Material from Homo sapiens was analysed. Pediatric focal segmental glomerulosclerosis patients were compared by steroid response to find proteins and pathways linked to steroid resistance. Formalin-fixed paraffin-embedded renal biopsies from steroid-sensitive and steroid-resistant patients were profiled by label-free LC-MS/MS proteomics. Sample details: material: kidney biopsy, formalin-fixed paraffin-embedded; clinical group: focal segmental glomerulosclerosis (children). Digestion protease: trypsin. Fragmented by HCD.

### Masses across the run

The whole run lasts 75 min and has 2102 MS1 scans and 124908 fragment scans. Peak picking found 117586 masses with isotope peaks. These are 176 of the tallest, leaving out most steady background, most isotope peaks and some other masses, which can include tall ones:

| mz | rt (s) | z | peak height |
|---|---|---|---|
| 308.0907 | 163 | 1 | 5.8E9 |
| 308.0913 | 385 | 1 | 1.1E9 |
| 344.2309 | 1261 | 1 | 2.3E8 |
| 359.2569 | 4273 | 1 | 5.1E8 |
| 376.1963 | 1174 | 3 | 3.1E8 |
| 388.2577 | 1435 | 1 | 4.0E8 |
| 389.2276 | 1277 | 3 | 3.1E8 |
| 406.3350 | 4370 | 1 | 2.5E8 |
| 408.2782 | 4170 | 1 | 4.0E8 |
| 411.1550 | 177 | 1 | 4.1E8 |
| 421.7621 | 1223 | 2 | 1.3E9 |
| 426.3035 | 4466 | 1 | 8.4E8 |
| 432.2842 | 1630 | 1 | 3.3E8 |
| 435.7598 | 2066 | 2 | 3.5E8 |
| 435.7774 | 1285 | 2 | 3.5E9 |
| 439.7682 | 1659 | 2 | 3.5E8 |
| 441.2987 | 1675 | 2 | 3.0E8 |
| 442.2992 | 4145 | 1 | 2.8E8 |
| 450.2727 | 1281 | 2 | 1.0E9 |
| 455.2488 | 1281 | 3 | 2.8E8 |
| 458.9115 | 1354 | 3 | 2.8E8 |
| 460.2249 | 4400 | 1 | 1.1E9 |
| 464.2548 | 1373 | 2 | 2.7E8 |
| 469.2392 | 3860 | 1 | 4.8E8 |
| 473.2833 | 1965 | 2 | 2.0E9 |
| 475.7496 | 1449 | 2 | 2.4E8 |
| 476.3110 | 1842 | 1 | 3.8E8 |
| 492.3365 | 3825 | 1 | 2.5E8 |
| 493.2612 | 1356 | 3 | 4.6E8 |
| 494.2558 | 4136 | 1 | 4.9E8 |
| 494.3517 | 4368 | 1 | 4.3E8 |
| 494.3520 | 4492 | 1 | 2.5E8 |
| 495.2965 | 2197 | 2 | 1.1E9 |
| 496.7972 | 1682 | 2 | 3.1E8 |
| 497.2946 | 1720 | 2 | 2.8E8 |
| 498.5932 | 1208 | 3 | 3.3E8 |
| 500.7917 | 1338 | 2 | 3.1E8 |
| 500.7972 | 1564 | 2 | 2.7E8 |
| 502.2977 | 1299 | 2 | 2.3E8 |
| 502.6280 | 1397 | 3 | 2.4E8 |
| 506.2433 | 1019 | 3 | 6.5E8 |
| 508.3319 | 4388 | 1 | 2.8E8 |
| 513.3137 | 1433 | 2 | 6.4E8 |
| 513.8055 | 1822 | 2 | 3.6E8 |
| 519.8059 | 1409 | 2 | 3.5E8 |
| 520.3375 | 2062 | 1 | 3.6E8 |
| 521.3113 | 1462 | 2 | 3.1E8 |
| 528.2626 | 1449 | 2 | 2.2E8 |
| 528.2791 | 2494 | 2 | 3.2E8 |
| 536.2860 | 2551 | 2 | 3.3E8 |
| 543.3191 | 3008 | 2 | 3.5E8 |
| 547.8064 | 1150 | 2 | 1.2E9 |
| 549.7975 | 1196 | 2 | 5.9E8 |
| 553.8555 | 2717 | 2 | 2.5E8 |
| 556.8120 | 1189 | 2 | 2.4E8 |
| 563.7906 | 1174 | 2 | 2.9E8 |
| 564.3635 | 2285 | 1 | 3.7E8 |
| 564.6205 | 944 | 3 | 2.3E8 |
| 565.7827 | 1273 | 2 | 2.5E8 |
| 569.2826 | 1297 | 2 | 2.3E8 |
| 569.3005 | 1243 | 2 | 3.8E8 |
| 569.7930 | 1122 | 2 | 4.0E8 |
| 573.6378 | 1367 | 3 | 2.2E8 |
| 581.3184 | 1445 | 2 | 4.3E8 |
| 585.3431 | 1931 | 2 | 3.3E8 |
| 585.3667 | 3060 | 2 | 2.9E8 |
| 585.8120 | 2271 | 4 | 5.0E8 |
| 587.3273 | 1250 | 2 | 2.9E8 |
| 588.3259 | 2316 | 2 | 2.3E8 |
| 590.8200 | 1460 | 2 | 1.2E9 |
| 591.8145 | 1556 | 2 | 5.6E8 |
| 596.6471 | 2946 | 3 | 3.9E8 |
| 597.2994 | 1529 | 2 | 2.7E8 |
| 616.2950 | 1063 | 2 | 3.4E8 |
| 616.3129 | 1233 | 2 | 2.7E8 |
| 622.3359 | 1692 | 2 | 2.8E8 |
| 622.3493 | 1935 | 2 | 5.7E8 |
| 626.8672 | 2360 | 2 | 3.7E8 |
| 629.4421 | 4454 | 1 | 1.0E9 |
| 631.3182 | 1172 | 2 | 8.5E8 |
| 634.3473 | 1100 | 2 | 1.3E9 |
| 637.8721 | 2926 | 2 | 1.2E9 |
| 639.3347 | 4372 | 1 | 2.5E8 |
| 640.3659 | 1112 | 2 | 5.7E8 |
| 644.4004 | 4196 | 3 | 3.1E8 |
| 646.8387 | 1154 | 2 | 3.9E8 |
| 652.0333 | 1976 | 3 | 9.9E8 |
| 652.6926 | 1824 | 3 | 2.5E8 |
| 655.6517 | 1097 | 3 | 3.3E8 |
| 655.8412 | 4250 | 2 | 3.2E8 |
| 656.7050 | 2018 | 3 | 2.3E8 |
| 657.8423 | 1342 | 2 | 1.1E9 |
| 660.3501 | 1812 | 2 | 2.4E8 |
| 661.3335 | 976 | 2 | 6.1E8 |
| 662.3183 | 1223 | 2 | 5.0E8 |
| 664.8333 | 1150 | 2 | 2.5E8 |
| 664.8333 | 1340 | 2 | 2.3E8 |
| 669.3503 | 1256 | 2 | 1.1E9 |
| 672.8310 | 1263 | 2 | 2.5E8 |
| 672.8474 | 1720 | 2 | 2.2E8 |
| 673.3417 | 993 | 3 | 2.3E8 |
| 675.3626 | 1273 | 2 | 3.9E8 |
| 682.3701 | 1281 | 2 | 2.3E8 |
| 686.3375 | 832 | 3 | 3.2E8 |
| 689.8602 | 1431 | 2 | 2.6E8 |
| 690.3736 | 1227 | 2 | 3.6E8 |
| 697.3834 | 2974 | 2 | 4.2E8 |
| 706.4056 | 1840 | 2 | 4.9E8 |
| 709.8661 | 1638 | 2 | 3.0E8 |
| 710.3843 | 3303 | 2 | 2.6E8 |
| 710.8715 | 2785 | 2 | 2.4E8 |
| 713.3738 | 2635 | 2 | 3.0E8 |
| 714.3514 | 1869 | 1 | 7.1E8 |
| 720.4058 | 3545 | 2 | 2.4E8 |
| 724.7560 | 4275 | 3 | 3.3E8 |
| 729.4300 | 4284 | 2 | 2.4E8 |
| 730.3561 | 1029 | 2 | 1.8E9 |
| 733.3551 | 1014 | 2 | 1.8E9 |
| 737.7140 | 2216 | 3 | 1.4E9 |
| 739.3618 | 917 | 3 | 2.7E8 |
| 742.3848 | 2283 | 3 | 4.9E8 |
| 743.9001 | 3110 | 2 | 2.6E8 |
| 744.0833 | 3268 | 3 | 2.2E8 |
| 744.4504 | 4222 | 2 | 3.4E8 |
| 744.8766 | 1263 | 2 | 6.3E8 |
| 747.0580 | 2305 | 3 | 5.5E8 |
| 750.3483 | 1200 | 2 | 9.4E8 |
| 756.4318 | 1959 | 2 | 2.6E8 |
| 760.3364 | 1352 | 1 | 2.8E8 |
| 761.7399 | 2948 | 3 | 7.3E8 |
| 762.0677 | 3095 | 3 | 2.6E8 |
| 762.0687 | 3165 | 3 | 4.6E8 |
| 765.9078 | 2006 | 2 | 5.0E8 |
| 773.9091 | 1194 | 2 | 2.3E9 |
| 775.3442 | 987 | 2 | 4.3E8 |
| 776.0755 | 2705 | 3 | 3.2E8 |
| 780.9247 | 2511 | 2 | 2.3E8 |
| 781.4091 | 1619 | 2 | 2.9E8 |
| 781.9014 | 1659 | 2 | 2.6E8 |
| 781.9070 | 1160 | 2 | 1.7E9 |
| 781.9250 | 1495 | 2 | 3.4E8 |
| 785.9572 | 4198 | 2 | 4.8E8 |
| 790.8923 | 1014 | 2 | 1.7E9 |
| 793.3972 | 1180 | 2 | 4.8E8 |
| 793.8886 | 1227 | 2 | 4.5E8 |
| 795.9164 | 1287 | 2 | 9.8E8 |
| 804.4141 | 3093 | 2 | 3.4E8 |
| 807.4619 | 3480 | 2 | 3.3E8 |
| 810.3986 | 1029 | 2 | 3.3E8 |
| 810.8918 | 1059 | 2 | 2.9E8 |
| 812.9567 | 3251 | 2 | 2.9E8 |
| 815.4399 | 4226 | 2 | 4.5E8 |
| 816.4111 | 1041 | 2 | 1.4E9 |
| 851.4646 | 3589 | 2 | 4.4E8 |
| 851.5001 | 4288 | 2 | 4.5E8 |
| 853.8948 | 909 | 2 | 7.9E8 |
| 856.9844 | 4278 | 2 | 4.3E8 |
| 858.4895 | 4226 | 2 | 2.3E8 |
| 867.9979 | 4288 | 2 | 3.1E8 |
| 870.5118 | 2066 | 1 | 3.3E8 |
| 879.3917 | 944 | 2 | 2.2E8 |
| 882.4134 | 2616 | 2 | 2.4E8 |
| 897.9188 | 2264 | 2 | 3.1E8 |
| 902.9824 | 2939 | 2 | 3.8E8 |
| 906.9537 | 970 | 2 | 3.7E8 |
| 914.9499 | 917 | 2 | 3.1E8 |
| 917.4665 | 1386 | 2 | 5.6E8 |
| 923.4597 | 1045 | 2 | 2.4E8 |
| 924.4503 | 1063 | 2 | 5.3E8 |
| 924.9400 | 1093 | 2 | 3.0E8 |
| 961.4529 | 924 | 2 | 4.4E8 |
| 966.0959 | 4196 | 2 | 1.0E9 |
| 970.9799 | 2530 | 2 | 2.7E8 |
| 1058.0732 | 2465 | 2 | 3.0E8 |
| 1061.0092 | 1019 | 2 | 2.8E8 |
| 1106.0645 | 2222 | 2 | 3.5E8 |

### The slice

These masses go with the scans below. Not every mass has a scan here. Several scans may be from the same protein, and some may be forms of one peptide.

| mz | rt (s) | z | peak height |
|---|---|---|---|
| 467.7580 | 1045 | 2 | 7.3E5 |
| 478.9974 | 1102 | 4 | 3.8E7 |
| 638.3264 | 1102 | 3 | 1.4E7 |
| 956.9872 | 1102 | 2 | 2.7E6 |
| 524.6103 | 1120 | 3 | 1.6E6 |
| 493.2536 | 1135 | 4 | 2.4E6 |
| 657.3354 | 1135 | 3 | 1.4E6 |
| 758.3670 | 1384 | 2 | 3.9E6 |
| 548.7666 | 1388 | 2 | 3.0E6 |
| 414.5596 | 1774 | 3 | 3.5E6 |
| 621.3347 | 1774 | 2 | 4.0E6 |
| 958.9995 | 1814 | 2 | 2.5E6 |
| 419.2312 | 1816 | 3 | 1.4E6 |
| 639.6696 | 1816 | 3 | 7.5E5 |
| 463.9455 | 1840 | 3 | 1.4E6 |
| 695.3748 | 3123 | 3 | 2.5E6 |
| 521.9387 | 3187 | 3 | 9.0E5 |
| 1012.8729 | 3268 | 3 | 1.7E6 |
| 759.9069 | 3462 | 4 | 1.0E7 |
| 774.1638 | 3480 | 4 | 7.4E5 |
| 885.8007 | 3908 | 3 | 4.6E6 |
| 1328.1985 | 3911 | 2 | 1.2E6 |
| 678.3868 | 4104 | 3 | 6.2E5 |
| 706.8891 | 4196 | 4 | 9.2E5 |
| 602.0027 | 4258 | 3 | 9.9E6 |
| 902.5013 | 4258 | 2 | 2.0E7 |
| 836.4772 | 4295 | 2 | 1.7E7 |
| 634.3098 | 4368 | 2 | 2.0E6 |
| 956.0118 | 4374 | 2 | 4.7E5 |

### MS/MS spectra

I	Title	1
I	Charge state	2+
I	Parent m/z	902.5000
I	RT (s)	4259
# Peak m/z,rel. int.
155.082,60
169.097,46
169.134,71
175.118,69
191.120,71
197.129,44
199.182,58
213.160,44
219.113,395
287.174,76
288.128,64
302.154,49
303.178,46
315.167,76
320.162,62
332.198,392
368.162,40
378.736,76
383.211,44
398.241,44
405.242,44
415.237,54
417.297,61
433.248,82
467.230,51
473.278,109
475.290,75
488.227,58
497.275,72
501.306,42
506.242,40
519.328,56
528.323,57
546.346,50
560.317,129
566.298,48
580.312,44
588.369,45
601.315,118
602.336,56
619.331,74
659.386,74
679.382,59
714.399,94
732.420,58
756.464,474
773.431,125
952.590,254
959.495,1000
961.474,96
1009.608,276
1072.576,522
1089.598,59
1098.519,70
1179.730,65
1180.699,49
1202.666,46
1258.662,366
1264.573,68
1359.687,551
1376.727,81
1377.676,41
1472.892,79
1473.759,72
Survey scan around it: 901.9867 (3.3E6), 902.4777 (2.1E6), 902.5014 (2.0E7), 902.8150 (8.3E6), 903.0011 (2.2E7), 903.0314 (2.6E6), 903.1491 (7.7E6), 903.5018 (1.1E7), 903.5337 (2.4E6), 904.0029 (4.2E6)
Explained peaks: y1 175.118, y2 303.178, y4 473.278, y5 560.317, y6 659.386, y7 773.431, y9 959.495, y10 1072.576, y11 1258.662, y12 1359.687, b2 219.113, b3 332.198, b6 732.420, b5-H2O 528.323, b6-H2O 714.399, a2 191.120
ID: FALITWIGENVSGLQR
Est. probability: 0.99
Further peaks fit a co-eluting peptide: IVGYFVSGC[+57.0215]DPSIMGIGPVPAISGALK/3 at m/z 902.48, with b2 213.160, b4 433.248, y5 475.290, b5 580.312, b6 679.382, y8 756.464, y10 952.590, y11 1009.608

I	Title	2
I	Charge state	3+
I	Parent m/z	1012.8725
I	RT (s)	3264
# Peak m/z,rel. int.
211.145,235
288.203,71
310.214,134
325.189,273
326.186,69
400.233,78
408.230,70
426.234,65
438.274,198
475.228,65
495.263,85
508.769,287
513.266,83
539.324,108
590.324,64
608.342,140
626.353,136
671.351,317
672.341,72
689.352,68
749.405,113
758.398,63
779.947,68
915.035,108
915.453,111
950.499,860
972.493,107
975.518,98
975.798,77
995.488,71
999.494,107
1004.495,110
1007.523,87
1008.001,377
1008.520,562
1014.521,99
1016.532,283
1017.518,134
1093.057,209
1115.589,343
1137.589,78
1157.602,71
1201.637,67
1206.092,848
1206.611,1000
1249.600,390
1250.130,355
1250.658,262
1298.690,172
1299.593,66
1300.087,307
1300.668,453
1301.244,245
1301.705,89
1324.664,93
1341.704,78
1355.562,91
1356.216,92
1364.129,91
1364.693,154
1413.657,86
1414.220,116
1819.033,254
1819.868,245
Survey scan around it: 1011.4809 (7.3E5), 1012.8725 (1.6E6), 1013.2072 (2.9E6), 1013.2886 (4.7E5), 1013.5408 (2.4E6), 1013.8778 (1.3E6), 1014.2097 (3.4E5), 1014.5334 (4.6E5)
Explained peaks: y4 400.233, y10 1016.532, y10++ 508.769, y13 1341.704, y13++ 671.351, y15++ 749.405, y19++ 950.499, y23++ 1157.602, b2 211.145, b3 310.214, b4 438.274, b5 539.324, b6 626.353, b11 1137.589, y10-NH3 999.494, y13-NH3 1324.664, b6-H2O 608.342, internal PVQ 325.189, internal PVQTS 513.266
ID: LPVQTSPEGLDAAFIGVPLDTGTSNRPGAR
Est. probability: 0.90

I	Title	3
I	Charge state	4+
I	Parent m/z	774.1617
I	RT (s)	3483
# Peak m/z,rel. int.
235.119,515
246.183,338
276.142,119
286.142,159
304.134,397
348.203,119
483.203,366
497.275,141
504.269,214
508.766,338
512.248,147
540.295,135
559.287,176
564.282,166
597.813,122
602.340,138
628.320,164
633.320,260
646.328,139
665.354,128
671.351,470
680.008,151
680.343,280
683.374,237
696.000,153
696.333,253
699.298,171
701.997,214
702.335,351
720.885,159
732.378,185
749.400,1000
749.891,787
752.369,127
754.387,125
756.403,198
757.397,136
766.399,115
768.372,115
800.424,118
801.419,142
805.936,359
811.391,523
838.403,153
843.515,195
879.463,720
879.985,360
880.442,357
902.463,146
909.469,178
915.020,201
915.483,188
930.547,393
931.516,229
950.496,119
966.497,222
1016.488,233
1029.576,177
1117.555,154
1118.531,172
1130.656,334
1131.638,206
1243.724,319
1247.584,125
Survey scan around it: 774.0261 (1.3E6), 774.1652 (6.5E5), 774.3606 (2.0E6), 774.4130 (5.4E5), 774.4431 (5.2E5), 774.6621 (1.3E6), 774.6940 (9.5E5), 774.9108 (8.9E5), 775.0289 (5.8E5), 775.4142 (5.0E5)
Explained peaks: none made
ID: unidentified

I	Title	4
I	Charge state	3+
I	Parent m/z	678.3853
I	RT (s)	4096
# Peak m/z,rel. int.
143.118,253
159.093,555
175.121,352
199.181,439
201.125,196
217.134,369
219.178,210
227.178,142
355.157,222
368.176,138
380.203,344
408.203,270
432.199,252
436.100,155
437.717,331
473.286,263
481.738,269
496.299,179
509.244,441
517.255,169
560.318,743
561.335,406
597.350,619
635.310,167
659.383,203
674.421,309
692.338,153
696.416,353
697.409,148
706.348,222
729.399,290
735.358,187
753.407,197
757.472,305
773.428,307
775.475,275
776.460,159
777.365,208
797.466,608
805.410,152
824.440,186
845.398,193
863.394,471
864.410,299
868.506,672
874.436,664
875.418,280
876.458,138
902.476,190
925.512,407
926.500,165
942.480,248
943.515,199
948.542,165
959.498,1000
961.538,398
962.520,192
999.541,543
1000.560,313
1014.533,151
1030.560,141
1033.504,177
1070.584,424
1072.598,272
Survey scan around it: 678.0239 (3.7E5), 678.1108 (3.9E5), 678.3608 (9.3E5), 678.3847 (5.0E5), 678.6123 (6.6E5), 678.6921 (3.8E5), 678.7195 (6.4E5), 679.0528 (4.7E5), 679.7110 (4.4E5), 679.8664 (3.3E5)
Compared with scan 1, this peptide measures about 229.15 Da heavier. Recurring here: that scan's y1, y4, y5, y6, y7 and y9. Moved by the same mass: scan 1's b3 to 561.335 (b5 here).
Explained peaks: y1 175.121, y4 473.286, y5 560.318, y6 659.383, y7 773.428, y8 902.476, y9 959.498, b5 561.335, b6 674.421, b7 775.475, b8 961.538, y9-NH3 942.480, b7-H2O 757.472, imm(W) 159.093
ID: SK[+14.0157]FALITWIGENVSGLQR
Est. probability: 0.85

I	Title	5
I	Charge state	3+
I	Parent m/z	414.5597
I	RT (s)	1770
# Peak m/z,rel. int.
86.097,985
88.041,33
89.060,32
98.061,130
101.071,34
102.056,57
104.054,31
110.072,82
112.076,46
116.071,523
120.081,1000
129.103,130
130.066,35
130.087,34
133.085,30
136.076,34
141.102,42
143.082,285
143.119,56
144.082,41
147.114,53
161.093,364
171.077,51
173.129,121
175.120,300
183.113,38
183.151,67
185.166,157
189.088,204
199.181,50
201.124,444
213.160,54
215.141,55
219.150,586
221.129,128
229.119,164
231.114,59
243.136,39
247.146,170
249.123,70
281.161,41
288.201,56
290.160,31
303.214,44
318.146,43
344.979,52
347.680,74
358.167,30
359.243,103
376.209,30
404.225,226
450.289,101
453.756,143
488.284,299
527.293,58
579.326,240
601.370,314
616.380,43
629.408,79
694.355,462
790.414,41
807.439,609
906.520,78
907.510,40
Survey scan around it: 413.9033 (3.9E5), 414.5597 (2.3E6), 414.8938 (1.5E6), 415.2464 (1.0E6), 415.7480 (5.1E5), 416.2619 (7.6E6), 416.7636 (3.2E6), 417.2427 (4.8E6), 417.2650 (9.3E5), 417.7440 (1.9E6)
Explained peaks: y1 175.120, y2 303.214, y3 450.289, y4 579.326, y5 694.355, y5++ 347.680, y6 807.439, y6++ 404.225, y7 906.520, y7++ 453.756, y8++ 527.293, b2 189.088, y4-H2O++ 281.161, y6-NH3 790.414, b2-H2O 171.077, b3-H2O 318.146, a2 161.093, internal VL-CO 185.166, internal LD-CO 201.124, internal VL 213.160, internal FV-CO 219.150, internal TF-CO 221.129, internal LD 229.119, internal TF-H2O 231.114, internal FV 247.146, internal TF 249.123, imm(L/I) 86.097, imm(D) 88.041, imm(E) 102.056, imm(F) 120.081
ID: STFVLDEFKR
Est. probability: 0.99

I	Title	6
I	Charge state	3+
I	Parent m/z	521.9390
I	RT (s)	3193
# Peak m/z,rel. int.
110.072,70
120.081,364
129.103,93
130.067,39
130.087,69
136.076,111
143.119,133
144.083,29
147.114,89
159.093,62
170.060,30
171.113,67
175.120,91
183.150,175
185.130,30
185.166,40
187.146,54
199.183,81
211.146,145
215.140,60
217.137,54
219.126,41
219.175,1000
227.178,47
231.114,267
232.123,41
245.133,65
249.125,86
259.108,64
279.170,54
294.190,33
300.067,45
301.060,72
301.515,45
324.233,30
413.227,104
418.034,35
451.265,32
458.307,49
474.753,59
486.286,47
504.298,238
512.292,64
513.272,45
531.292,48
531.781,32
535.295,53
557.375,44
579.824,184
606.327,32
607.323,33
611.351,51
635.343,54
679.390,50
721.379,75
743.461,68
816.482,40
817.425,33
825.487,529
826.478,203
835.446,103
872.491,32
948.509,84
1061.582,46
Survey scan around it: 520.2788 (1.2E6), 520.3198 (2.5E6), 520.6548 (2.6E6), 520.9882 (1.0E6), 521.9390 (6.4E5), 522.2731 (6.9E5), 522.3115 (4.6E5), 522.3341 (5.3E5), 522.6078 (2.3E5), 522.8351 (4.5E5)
Explained peaks: y1 147.114, y4 535.295, y5 721.379, y7 948.509, y7++ 474.753, y8 1061.582, y8++ 531.292, y9++ 579.824, y1-H2O 129.103, y1-NH3 130.087, y10-H2O++ 635.343, b2-H2O 259.108, a2 249.125, internal PLL 324.233, imm(F) 120.081, imm(W) 159.093
ID: EFEPLLNWMK[+14.0157]DK
Est. probability: 0.65
Other contenders: EFEPLLNWMKD[+14.0157]K (prob. 0.20)

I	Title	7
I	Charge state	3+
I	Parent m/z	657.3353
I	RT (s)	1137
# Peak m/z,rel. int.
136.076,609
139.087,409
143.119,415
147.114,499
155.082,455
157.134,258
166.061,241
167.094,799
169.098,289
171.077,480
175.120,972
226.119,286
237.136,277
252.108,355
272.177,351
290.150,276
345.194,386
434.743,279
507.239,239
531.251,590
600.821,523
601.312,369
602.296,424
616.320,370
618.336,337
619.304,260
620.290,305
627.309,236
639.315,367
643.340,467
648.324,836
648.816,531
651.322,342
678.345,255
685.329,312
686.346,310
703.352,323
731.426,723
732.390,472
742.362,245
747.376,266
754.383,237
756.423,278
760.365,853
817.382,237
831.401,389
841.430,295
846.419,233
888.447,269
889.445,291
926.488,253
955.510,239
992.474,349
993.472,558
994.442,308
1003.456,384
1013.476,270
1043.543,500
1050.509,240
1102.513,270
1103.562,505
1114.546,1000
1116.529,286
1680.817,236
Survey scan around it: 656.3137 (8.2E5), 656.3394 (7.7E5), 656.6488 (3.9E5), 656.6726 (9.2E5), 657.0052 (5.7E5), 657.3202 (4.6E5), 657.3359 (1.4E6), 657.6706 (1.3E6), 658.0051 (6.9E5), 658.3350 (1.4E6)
Explained peaks: y1 147.114, y7 817.382, y9 1003.456, y10 1102.513, y11++ 620.290, y17++ 888.447, b2 252.108, b6 618.336, b7 731.426, b8++ 434.743, a1 167.094, p-H2O+++ 651.322
ID: H[+57.0215]GPVGLLHVDAHTDTTDK
Est. probability: 0.30
Other contenders: [+57.0215]-HGPVGLLHVDAHTDTTDK (prob. 0.05)

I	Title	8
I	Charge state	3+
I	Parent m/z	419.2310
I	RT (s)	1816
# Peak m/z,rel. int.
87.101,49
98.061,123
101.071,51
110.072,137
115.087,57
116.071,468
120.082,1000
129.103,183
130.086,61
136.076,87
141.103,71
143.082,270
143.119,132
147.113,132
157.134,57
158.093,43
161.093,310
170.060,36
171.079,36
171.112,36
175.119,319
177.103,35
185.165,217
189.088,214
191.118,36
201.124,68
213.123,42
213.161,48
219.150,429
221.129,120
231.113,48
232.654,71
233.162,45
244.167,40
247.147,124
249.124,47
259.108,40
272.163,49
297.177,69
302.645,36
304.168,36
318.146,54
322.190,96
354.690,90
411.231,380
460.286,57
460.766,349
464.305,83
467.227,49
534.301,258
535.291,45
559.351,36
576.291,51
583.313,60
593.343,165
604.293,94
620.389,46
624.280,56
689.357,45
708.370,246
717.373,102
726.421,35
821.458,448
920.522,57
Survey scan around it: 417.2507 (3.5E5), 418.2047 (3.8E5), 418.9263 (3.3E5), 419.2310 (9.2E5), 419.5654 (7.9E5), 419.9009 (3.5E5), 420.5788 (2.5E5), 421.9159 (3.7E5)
Compared with scan 5, the neutral mass is about 14.01 Da heavier. Shared peaks include that scan's b2 and y1. Moved by the same mass, divided by the ion's charge: scan 5's y3 to 464.305, y4 to 593.343, y5 to 708.370, y5++ to 354.690, y6 to 821.458.
Explained peaks: y1 175.119, y3 464.305, y3++ 232.654, y4 593.343, y4++ 297.177, y5 708.370, y5++ 354.690, y6 821.458, y6++ 411.231, y7 920.522, y7++ 460.766, y8++ 534.301, b2 189.088, y1-NH3 158.093, b2-H2O 171.079, b3-H2O 318.146, a2 161.093, internal VL-CO 185.165, internal VL 213.161, internal FV-CO 219.150, internal TF-CO 221.129, internal TF-H2O 231.113, internal FV 247.147, internal TF 249.124, imm(F) 120.082
ID: STFVLDEFK[+14.0157]R
Est. probability: 0.85

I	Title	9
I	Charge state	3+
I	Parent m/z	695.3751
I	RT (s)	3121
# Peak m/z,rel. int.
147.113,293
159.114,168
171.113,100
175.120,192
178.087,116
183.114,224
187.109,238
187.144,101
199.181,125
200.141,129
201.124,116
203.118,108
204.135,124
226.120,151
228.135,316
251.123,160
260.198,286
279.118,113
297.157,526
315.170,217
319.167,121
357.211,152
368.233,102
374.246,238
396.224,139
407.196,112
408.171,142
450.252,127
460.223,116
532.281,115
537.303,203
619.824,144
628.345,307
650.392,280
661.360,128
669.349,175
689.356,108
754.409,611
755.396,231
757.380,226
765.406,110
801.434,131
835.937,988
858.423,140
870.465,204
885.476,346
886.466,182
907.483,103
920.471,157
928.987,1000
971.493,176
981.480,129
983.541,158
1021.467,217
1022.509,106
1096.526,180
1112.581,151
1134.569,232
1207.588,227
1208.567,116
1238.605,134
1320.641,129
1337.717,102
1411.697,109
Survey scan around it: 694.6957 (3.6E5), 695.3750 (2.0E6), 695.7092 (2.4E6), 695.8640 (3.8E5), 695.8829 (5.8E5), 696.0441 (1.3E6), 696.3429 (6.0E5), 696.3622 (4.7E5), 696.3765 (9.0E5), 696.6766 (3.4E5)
Explained peaks: y1 147.113, y2 260.198, y3 374.246, y4 537.303, y5 650.392, y6 765.406, y8 981.480, y9 1096.526, y10 1238.605, y10++ 619.824, y11 1337.717, y11++ 669.349, y13++ 754.409, y14++ 835.937, y15++ 885.476, y16++ 928.987, b3 228.135, b4 315.170, y3-NH3 357.211, y16-NH3++ 920.471, b4-H2O 297.157, b5-H2O 396.224, a3 200.141, p-H2O+++ 689.356, internal VS-CO 159.114, internal GI 171.113, internal VS 187.109, internal SVYG 407.196
ID: AGVSVYGIVK[+14.0157]DSEDIYNLK
Est. probability: 0.85

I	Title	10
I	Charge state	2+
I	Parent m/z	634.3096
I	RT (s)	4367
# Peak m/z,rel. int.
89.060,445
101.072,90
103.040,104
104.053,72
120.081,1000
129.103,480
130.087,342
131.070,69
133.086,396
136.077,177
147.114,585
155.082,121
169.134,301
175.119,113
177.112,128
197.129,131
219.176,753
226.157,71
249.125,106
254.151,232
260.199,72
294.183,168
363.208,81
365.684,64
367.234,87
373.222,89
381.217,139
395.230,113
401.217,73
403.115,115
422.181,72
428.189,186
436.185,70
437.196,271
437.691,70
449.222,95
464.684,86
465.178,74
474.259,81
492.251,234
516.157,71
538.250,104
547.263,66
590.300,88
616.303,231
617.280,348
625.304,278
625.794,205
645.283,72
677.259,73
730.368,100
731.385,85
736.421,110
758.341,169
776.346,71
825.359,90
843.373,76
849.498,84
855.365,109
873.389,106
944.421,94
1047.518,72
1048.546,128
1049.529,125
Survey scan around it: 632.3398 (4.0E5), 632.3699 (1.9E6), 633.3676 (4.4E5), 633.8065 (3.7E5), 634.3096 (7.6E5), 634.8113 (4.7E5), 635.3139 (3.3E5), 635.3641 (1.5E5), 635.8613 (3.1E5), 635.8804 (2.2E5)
Explained peaks: none made
ID: no confident match

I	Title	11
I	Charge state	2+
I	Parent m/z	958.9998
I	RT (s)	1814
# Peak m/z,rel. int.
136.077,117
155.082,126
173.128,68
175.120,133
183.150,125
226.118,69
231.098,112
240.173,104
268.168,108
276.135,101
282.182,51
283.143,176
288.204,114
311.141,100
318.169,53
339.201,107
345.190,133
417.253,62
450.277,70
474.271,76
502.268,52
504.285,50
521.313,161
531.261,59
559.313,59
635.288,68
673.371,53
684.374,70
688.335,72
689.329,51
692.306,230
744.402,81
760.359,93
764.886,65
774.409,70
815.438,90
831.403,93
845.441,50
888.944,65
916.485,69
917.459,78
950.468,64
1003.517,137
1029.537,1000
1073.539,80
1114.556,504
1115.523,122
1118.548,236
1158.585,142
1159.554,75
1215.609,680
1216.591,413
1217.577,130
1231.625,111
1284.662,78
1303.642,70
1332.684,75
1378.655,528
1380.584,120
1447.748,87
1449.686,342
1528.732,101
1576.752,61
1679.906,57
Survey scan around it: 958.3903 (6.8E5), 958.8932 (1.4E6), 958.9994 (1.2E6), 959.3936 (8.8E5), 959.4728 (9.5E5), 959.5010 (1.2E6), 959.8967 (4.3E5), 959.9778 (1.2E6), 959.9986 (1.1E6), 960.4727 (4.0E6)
Explained peaks: y1 175.120, y2 288.204, y3 417.253, y5 559.313, y7 774.409, y8 845.441, y10 1029.537, y11 1158.585, y12 1215.609, y13 1378.655, y14 1449.686, b5-H2O 450.277, b6-H2O 521.313, b7-H2O 684.374, a2 173.128, p-NH3++ 950.468, internal GP 155.082, internal GPI 268.168, internal PIA 282.182, internal GPIA 339.201, internal PIAYG 502.268, imm(Y) 136.077
ID: TVGPIAYGEPSASQAAELR
Est. probability: 0.99

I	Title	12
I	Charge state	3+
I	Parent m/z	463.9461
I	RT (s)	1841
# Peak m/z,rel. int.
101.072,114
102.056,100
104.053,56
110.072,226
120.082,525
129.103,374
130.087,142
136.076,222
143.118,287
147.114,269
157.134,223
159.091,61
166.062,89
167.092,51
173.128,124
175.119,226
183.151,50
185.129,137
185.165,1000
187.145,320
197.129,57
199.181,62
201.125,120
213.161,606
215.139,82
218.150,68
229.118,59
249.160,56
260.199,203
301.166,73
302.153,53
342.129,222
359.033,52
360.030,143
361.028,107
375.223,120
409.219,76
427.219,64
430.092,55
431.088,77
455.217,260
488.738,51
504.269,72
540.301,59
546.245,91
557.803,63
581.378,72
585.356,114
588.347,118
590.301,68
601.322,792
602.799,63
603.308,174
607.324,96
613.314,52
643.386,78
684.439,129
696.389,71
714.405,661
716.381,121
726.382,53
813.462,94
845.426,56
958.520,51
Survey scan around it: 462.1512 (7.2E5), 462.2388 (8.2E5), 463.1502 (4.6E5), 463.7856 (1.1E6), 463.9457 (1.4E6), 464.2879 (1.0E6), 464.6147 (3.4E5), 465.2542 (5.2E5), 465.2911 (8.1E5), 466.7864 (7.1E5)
Explained peaks: y1 147.114, y2 218.150, y5 607.324, y10++ 588.347, b2 215.139, b5 585.356, b6 684.439, y1-H2O 129.103, y1-NH3 130.087, y2-NH3 201.125, y5-NH3 590.301, b2-H2O 197.129, a2 187.145, imm(Q) 101.072, imm(E) 102.056, imm(F) 120.082
ID: TLVK[+14.0157]EVVQNFAK
Est. probability: 0.65
Other contenders: TLVKE[+14.0157]VVQNFAK (prob. 0.25)

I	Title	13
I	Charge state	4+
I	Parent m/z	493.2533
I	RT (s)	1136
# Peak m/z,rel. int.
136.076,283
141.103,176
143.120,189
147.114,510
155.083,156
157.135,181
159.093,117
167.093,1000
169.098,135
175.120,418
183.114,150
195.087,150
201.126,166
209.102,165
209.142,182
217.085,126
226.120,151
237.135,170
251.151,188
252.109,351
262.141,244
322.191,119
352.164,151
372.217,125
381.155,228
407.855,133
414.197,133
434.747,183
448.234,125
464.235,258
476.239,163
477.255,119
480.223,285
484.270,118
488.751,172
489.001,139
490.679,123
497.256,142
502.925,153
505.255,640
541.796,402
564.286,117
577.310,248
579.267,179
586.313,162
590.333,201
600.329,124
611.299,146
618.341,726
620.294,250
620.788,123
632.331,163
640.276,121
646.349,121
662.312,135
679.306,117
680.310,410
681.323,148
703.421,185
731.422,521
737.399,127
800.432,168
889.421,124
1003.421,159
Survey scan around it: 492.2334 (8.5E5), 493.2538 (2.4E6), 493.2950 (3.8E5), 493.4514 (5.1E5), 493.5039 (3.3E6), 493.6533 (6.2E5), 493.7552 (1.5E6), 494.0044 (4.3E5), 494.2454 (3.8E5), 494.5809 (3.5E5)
Explained peaks: y1 147.114, y2 262.141, y4 464.235, y5 579.267, y6 680.310, y9 1003.421, y11++ 620.294, b2 252.109, b4 448.234, b5 505.255, b6 618.341, b7 731.422, b8++ 434.747, b9++ 484.270, b10++ 541.796, b11++ 577.310, b14+++ 502.925, y6-H2O 662.312, b6-H2O 600.329, a1 167.093, p-H2O++++ 488.751, p-NH3++++ 489.001, internal GP 155.083, internal HV-CO 209.142, internal TD 217.085, internal HV 237.135, internal LH 251.151, internal HVD 352.164
ID: H[+57.0215]GPVGLLHVDAHTDTTDK
Est. probability: 0.60
Other contenders: [+57.0215]-HGPVGLLHVDAHTDTTDK (prob. 0.30)

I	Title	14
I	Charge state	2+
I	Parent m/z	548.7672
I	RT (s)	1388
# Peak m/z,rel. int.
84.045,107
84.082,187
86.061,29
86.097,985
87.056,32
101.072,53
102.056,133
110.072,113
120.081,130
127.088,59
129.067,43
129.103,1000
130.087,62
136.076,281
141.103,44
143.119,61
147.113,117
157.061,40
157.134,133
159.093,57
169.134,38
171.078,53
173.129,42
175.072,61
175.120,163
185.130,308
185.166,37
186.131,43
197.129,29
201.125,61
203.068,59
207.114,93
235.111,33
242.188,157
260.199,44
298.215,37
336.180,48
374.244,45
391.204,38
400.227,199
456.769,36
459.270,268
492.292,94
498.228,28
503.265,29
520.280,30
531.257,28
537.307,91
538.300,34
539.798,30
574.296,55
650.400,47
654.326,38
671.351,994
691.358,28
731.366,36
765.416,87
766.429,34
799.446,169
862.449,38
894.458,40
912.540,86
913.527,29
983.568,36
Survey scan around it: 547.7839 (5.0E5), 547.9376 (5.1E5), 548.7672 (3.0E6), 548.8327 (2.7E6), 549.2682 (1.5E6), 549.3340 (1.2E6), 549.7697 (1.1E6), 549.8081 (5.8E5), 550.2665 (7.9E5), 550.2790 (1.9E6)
Relative to scan 9, the neutral mass is about 987.58 Da lighter. Shared peaks include that scan's y1, y2, y3, y4, y5 and y6.
Explained peaks: y1 147.113, y2 260.199, y3 374.244, y4 537.307, y5 650.400, y6 765.416, y7 894.458, b2 203.068, y1-H2O 129.103, y1-NH3 130.087, y2-H2O 242.188, y4-NH3 520.280, a2 175.072, imm(E-H2O) 84.045, imm(K-NH3) 84.082, imm(L/I) 86.097, imm(N) 87.056, imm(E) 102.056, imm(Y) 136.076
ID: DSEDIYNLK
Est. probability: 0.99

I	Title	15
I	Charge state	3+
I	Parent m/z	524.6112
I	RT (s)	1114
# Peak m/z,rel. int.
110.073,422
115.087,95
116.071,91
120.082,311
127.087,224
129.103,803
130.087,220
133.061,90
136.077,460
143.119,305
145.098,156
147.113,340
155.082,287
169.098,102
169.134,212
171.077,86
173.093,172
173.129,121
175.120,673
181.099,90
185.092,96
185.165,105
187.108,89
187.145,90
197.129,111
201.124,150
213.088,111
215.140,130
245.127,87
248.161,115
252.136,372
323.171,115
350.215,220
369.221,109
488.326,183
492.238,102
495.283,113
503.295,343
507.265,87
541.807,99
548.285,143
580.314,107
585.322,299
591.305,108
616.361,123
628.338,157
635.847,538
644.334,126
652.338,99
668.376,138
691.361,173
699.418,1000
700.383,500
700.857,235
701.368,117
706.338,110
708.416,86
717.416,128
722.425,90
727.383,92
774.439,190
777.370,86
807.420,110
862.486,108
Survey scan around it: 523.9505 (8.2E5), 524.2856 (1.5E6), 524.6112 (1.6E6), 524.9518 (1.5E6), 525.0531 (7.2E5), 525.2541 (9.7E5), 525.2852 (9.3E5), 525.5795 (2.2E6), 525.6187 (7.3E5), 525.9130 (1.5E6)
Explained peaks: y1 175.120, y3 369.221, y9++ 541.807, y10++ 585.322, y11++ 635.847, b2 173.093, y6-NH3 708.416, y12-H2O++ 691.361, b2-H2O 155.082, a2 145.098
ID: ATETSEVESLRPPR
Est. probability: 0.90

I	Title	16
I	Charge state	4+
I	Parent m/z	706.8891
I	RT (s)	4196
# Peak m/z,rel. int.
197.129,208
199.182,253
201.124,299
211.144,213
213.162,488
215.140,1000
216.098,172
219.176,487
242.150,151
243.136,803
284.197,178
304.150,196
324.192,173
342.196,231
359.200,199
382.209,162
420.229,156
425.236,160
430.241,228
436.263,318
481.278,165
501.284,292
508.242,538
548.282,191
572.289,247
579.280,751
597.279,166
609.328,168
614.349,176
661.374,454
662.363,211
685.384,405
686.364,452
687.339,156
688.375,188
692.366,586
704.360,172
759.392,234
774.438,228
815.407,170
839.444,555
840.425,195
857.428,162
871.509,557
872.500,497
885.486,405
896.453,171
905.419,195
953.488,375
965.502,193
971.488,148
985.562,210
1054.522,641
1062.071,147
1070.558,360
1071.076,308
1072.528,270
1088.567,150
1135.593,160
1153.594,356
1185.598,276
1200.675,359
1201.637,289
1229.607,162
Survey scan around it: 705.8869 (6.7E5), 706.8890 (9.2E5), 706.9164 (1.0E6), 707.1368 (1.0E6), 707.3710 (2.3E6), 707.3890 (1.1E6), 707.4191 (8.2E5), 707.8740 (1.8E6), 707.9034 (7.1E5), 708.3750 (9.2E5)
Explained peaks: y4 420.229, y5 548.282, y6 661.374, y8 871.509, y8++ 436.263, y18++ 965.502, y20++ 1070.558, b2 213.162, b3 284.197, b6 572.289, y2-NH3 201.124, y20-NH3++ 1062.071
ID: IVAAGC[+57.0215]IPLTLGGDHTITYPILQAMAK
Est. probability: 0.90

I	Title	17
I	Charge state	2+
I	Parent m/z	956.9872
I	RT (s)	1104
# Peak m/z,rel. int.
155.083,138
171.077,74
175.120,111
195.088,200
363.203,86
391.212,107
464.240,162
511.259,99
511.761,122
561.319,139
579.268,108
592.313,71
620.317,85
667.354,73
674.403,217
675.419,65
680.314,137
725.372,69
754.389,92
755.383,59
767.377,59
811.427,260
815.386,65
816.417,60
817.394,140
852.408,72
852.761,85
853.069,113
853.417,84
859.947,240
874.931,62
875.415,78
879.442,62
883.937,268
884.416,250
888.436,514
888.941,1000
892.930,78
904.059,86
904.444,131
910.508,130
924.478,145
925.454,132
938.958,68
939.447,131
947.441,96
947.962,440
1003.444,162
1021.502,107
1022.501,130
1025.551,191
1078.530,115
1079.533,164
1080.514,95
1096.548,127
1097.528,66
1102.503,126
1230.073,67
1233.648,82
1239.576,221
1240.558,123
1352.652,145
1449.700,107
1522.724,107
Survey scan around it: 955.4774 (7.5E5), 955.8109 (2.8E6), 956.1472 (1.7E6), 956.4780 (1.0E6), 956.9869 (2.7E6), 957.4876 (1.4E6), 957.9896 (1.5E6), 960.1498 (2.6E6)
Explained peaks: y4 464.240, y5 579.268, y6 680.314, y9 1003.444, y10 1102.503, y11 1239.576, y12 1352.652, y14 1522.724, y15++ 811.427, y16++ 859.947, y17++ 888.436, b2 195.088, b4 391.212, b6 561.319, b7 674.403, b9 910.508, b10 1025.551, b12 1233.648, b14 1449.700, b14++ 725.372, b17++ 883.937, y17-H2O++ 879.442, b16-H2O++ 817.394, b17-H2O++ 874.931, p-H2O++ 947.962, internal GP 155.083, y17++ iso1 888.941
ID: HGPVGLLHVDAHTDTTDK
Est. probability: 0.99

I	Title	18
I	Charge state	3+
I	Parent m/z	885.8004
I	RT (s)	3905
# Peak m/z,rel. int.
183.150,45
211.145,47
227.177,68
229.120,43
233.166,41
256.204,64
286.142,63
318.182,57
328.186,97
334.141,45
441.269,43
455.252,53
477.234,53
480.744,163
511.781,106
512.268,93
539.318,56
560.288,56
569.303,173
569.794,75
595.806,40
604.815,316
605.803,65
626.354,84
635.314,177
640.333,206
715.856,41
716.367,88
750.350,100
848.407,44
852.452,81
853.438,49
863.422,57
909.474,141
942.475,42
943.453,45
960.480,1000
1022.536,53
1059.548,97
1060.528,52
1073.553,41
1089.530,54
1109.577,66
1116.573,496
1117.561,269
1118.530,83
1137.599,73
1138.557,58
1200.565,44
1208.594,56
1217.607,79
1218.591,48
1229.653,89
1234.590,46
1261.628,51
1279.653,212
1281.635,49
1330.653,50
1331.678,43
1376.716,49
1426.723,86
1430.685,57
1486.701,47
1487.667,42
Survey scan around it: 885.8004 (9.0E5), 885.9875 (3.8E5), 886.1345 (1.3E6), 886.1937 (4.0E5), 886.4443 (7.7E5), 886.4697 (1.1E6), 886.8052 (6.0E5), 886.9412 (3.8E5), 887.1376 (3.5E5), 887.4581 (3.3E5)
Against scan 2, this peptide measures about 381.22 Da lighter. The peaks in common include scan 2's b2, b5, b6 and b11. Shifted by that mass, divided by the ion's charge: scan 2's y10 to 635.314 (y6 here), y13 to 960.480 (y9 here), y13++ to 480.744 (y9++ here).
Explained peaks: y4 477.234, y6 635.314, y7 750.350, y8 863.422, y9 960.480, y9++ 480.744, y10 1059.548, y11 1116.573, y12 1229.653, y13 1376.716, b2 211.145, b5 539.318, b6 626.354, b8 852.452, b9 909.474, b10 1022.536, b11 1137.599, b13 1279.653, b14 1426.723, y9-H2O 942.475, y9-NH3 943.453, y14-NH3++ 715.856, b13-H2O 1261.628, a2 183.150, internal LD 229.120, internal TSP 286.142, internal FIG 318.182
ID: LPVQTSPEGLDAAFIGVPLDTGTSNR
Est. probability: 0.98

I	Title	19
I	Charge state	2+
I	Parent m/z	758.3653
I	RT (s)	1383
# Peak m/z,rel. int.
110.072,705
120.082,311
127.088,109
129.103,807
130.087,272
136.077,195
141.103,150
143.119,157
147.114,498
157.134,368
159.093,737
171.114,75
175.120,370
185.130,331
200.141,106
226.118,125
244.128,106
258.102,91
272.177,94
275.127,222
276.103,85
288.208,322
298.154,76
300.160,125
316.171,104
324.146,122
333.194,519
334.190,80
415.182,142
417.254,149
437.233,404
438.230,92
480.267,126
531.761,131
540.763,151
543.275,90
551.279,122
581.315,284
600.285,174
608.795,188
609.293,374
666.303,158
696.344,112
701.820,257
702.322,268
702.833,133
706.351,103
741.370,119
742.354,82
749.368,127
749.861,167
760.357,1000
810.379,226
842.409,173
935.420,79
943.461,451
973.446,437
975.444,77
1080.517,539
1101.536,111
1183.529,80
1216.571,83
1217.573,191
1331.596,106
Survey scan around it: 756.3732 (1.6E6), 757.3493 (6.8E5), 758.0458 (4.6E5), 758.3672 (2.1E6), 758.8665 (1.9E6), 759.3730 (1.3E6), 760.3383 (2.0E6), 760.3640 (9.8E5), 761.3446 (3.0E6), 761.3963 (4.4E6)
Explained peaks: y1 147.114, y2 333.194, y3 480.267, y4 581.315, y5 696.344, y6 810.379, y7 973.446, y8 1101.536, y8++ 551.279, y9 1216.571, y9++ 608.795, y10 1331.596, y10++ 666.303, y11++ 701.820, b2 185.130, b3 300.160, b4 415.182, b5 543.275, b6 706.351, b8 935.420, b10 1183.529, y1-H2O 129.103, y1-NH3 130.087, y2-NH3 316.171, y9-NH3++ 600.285, a2 157.134, p-H2O++ 749.368, p-NH3++ 749.861, imm(F) 120.082, imm(Y) 136.077, imm(W) 159.093, y11++ iso1 702.322
ID: IADDKYNDTFWK
Est. probability: 0.99

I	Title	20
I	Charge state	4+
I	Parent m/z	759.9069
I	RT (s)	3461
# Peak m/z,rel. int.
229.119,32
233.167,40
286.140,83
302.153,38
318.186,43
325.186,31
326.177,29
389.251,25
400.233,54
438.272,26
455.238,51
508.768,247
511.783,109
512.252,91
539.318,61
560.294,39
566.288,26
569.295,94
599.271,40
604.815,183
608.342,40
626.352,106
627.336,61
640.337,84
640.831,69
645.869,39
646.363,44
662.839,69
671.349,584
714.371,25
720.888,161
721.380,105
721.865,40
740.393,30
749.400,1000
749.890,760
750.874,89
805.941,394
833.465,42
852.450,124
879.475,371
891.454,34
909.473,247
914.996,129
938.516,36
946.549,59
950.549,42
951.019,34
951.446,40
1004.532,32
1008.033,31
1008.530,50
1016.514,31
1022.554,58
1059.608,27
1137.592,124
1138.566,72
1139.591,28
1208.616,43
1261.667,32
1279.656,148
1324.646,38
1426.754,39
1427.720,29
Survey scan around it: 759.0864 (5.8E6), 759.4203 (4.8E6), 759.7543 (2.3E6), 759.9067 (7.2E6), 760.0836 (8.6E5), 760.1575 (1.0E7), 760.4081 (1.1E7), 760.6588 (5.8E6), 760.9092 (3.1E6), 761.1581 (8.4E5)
Same neutral mass as scan 2, in a different charge state, but 3 min later. The peaks in common include that scan's b5, b6, b11, y4, y10, y10++, y13++ and y15++.
Explained peaks: y4 400.233, y10 1016.514, y10++ 508.768, y11++ 566.288, y13++ 671.349, y14++ 720.888, y15++ 749.400, y16++ 805.941, y17++ 879.475, y18++ 914.996, y20++ 1008.033, b4 438.272, b5 539.318, b6 626.352, b8 852.450, b9 909.473, b10 1022.554, b11 1137.592, b12 1208.616, b13 1279.656, b14 1426.754, y7-NH3 740.393, y13-NH3 1324.646, y13-NH3++ 662.839, b6-H2O 608.342, b9-H2O 891.454, b10-H2O 1004.532, b13-H2O 1261.667, internal LD 229.119, internal TSP 286.140, internal SNRP 455.238, y20++ iso1 1008.530
ID: LPVQTSPEGLDAAFIGVPLDTGTSNRPGAR
Est. probability: 0.70
Other contenders: PLVQTSPEGLDAAFIGVPLDTGTSNRPGAR (prob. 0.30)

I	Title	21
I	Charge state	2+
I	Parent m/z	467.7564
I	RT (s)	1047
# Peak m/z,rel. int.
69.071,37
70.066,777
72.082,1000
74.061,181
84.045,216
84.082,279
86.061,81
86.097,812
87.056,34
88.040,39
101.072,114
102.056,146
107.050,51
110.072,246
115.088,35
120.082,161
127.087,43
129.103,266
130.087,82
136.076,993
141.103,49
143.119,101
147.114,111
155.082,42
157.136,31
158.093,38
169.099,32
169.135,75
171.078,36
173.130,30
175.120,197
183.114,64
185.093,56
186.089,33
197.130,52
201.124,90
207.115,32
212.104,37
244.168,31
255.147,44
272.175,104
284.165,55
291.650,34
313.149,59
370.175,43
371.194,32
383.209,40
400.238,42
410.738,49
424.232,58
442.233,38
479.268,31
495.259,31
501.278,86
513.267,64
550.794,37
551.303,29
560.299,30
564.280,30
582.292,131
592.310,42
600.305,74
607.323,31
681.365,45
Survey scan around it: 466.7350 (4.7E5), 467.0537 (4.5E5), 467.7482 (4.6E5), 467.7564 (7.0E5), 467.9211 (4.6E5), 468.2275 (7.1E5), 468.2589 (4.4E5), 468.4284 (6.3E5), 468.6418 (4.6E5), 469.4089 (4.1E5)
Explained peaks: y1 147.114, y4 479.268, y5 607.323, y1-H2O 129.103, y1-NH3 130.087, a1 102.056, a2 201.124, imm(V) 72.082, imm(E-H2O) 84.045, imm(K-NH3) 84.082, imm(N) 87.056, imm(Q) 101.072, imm(F) 120.082
ID: EVVQNFAK
Est. probability: 0.90

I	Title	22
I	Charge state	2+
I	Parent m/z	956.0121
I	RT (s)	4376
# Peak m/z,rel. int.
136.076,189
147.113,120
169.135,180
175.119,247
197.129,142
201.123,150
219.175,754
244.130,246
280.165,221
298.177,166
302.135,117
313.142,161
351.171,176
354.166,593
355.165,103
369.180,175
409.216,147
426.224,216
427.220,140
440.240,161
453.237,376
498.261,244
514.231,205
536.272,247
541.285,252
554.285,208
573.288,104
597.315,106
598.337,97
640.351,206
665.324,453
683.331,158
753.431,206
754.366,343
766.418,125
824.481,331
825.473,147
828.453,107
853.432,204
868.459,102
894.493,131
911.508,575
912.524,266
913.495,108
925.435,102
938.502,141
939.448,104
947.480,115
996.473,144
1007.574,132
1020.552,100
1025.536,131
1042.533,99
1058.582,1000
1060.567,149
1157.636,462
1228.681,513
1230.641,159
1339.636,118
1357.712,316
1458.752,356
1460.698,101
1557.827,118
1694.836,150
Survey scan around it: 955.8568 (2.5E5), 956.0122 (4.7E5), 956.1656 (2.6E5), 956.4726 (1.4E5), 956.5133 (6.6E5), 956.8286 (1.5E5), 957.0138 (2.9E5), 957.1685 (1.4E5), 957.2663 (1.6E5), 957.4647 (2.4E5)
Explained peaks: y1 175.119, y4 440.240, y5 541.285, y6 640.351, y7 753.431, y8 824.481, y9 911.508, y10 1058.582, y11 1157.636, y12 1228.681, y13 1357.712, y14 1458.752, y15 1557.827, b3 354.166, b4 453.237, b5 554.285, b6 683.331, b7 754.366, b8 853.432, y9-NH3 894.493, b5-H2O 536.272, b6-H2O 665.324, p-NH3++ 947.480, internal PV-CO 169.135, internal PV 197.129, internal VT 201.123, internal PVT-H2O 280.165, internal PVT 298.177, internal TEA 302.135, internal PVTE 427.220
ID: [+27.9949]-DLPVTEAVFSALVTGHAR
Est. probability: 0.90

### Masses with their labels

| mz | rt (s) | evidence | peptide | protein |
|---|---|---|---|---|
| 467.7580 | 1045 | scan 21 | EVVQNFAK | COTL1 |
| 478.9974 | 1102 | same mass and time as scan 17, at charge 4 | HGPVGLLHVDAHTDTTDK | AGMAT |
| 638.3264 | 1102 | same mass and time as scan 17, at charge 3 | HGPVGLLHVDAHTDTTDK | AGMAT |
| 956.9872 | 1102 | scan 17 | HGPVGLLHVDAHTDTTDK | AGMAT |
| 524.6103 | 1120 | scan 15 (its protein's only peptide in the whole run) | ATETSEVESLRPPR | VPS13A (rests on one peptide) |
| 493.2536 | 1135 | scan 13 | H[+57.0215]GPVGLLHVDAHTDTTDK (site uncertain) | AGMAT |
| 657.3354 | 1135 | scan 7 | H[+57.0215]GPVGLLHVDAHTDTTDK (only a guess) | AGMAT, if the peptide is right |
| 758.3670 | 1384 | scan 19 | IADDKYNDTFWK | HSP90B1 |
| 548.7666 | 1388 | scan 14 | DSEDIYNLK | CMBL |
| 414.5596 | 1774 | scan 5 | STFVLDEFKR | EEF1G |
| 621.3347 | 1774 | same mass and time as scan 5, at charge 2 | STFVLDEFKR | EEF1G |
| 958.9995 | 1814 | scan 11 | TVGPIAYGEPSASQAAELR | MACROD1 |
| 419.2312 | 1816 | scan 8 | STFVLDEFK[+14.0157]R | EEF1G |
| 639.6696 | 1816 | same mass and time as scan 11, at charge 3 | TVGPIAYGEPSASQAAELR | MACROD1 |
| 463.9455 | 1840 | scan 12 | TLVK[+14.0157]EVVQNFAK (site uncertain) | COTL1 |
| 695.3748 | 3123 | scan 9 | AGVSVYGIVK[+14.0157]DSEDIYNLK | CMBL |
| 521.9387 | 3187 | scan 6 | EFEPLLNWMK[+14.0157]DK (site uncertain) | HSP90B1 |
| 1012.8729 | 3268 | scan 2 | LPVQTSPEGLDAAFIGVPLDTGTSNRPGAR | AGMAT |
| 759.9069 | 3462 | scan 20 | LPVQTSPEGLDAAFIGVPLDTGTSNRPGAR (uncertain) | AGMAT, if the peptide is right |
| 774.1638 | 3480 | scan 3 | no label | - |
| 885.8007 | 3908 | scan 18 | LPVQTSPEGLDAAFIGVPLDTGTSNR | AGMAT |
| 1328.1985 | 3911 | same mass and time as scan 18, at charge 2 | LPVQTSPEGLDAAFIGVPLDTGTSNR | AGMAT |
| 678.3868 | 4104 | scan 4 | SK[+14.0157]FALITWIGENVSGLQR | COTL1 |
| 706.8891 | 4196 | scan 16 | IVAAGC[+57.0215]IPLTLGGDHTITYPILQAMAK | AGMAT |
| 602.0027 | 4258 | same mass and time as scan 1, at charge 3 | FALITWIGENVSGLQR | COTL1 |
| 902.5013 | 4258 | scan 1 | FALITWIGENVSGLQR | COTL1 |
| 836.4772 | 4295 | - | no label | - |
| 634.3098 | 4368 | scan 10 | no label | - |
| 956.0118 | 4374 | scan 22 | [+27.9949]-DLPVTEAVFSALVTGHAR | LRPPRC |

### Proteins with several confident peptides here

- Scans 1, 4, 12 and 21: 4 peptides of Coactosin-like protein (COTL1, Q14019). These scans cover residues 74-91 and 99-110 of its 142 residues.
- Scans 2, 13, 16, 17 and 18: 4 peptides of Guanidino acid hydrolase, mitochondrial (AGMAT, Q9BSE5). These scans cover residues 62-91, 148-174 and 176-193 of its 352 residues. Scans 7 and 20 may belong here too.
- Scans 6 and 19: 2 peptides of Endoplasmin (HSP90B1, P14625). These scans cover residues 475-486 and 614-625 of its 803 residues.
- Scans 9 and 14: 2 peptides of Carboxymethylenebutenolidase homolog (CMBL, Q96DG6). These scans cover residues 150-168 of its 245 residues.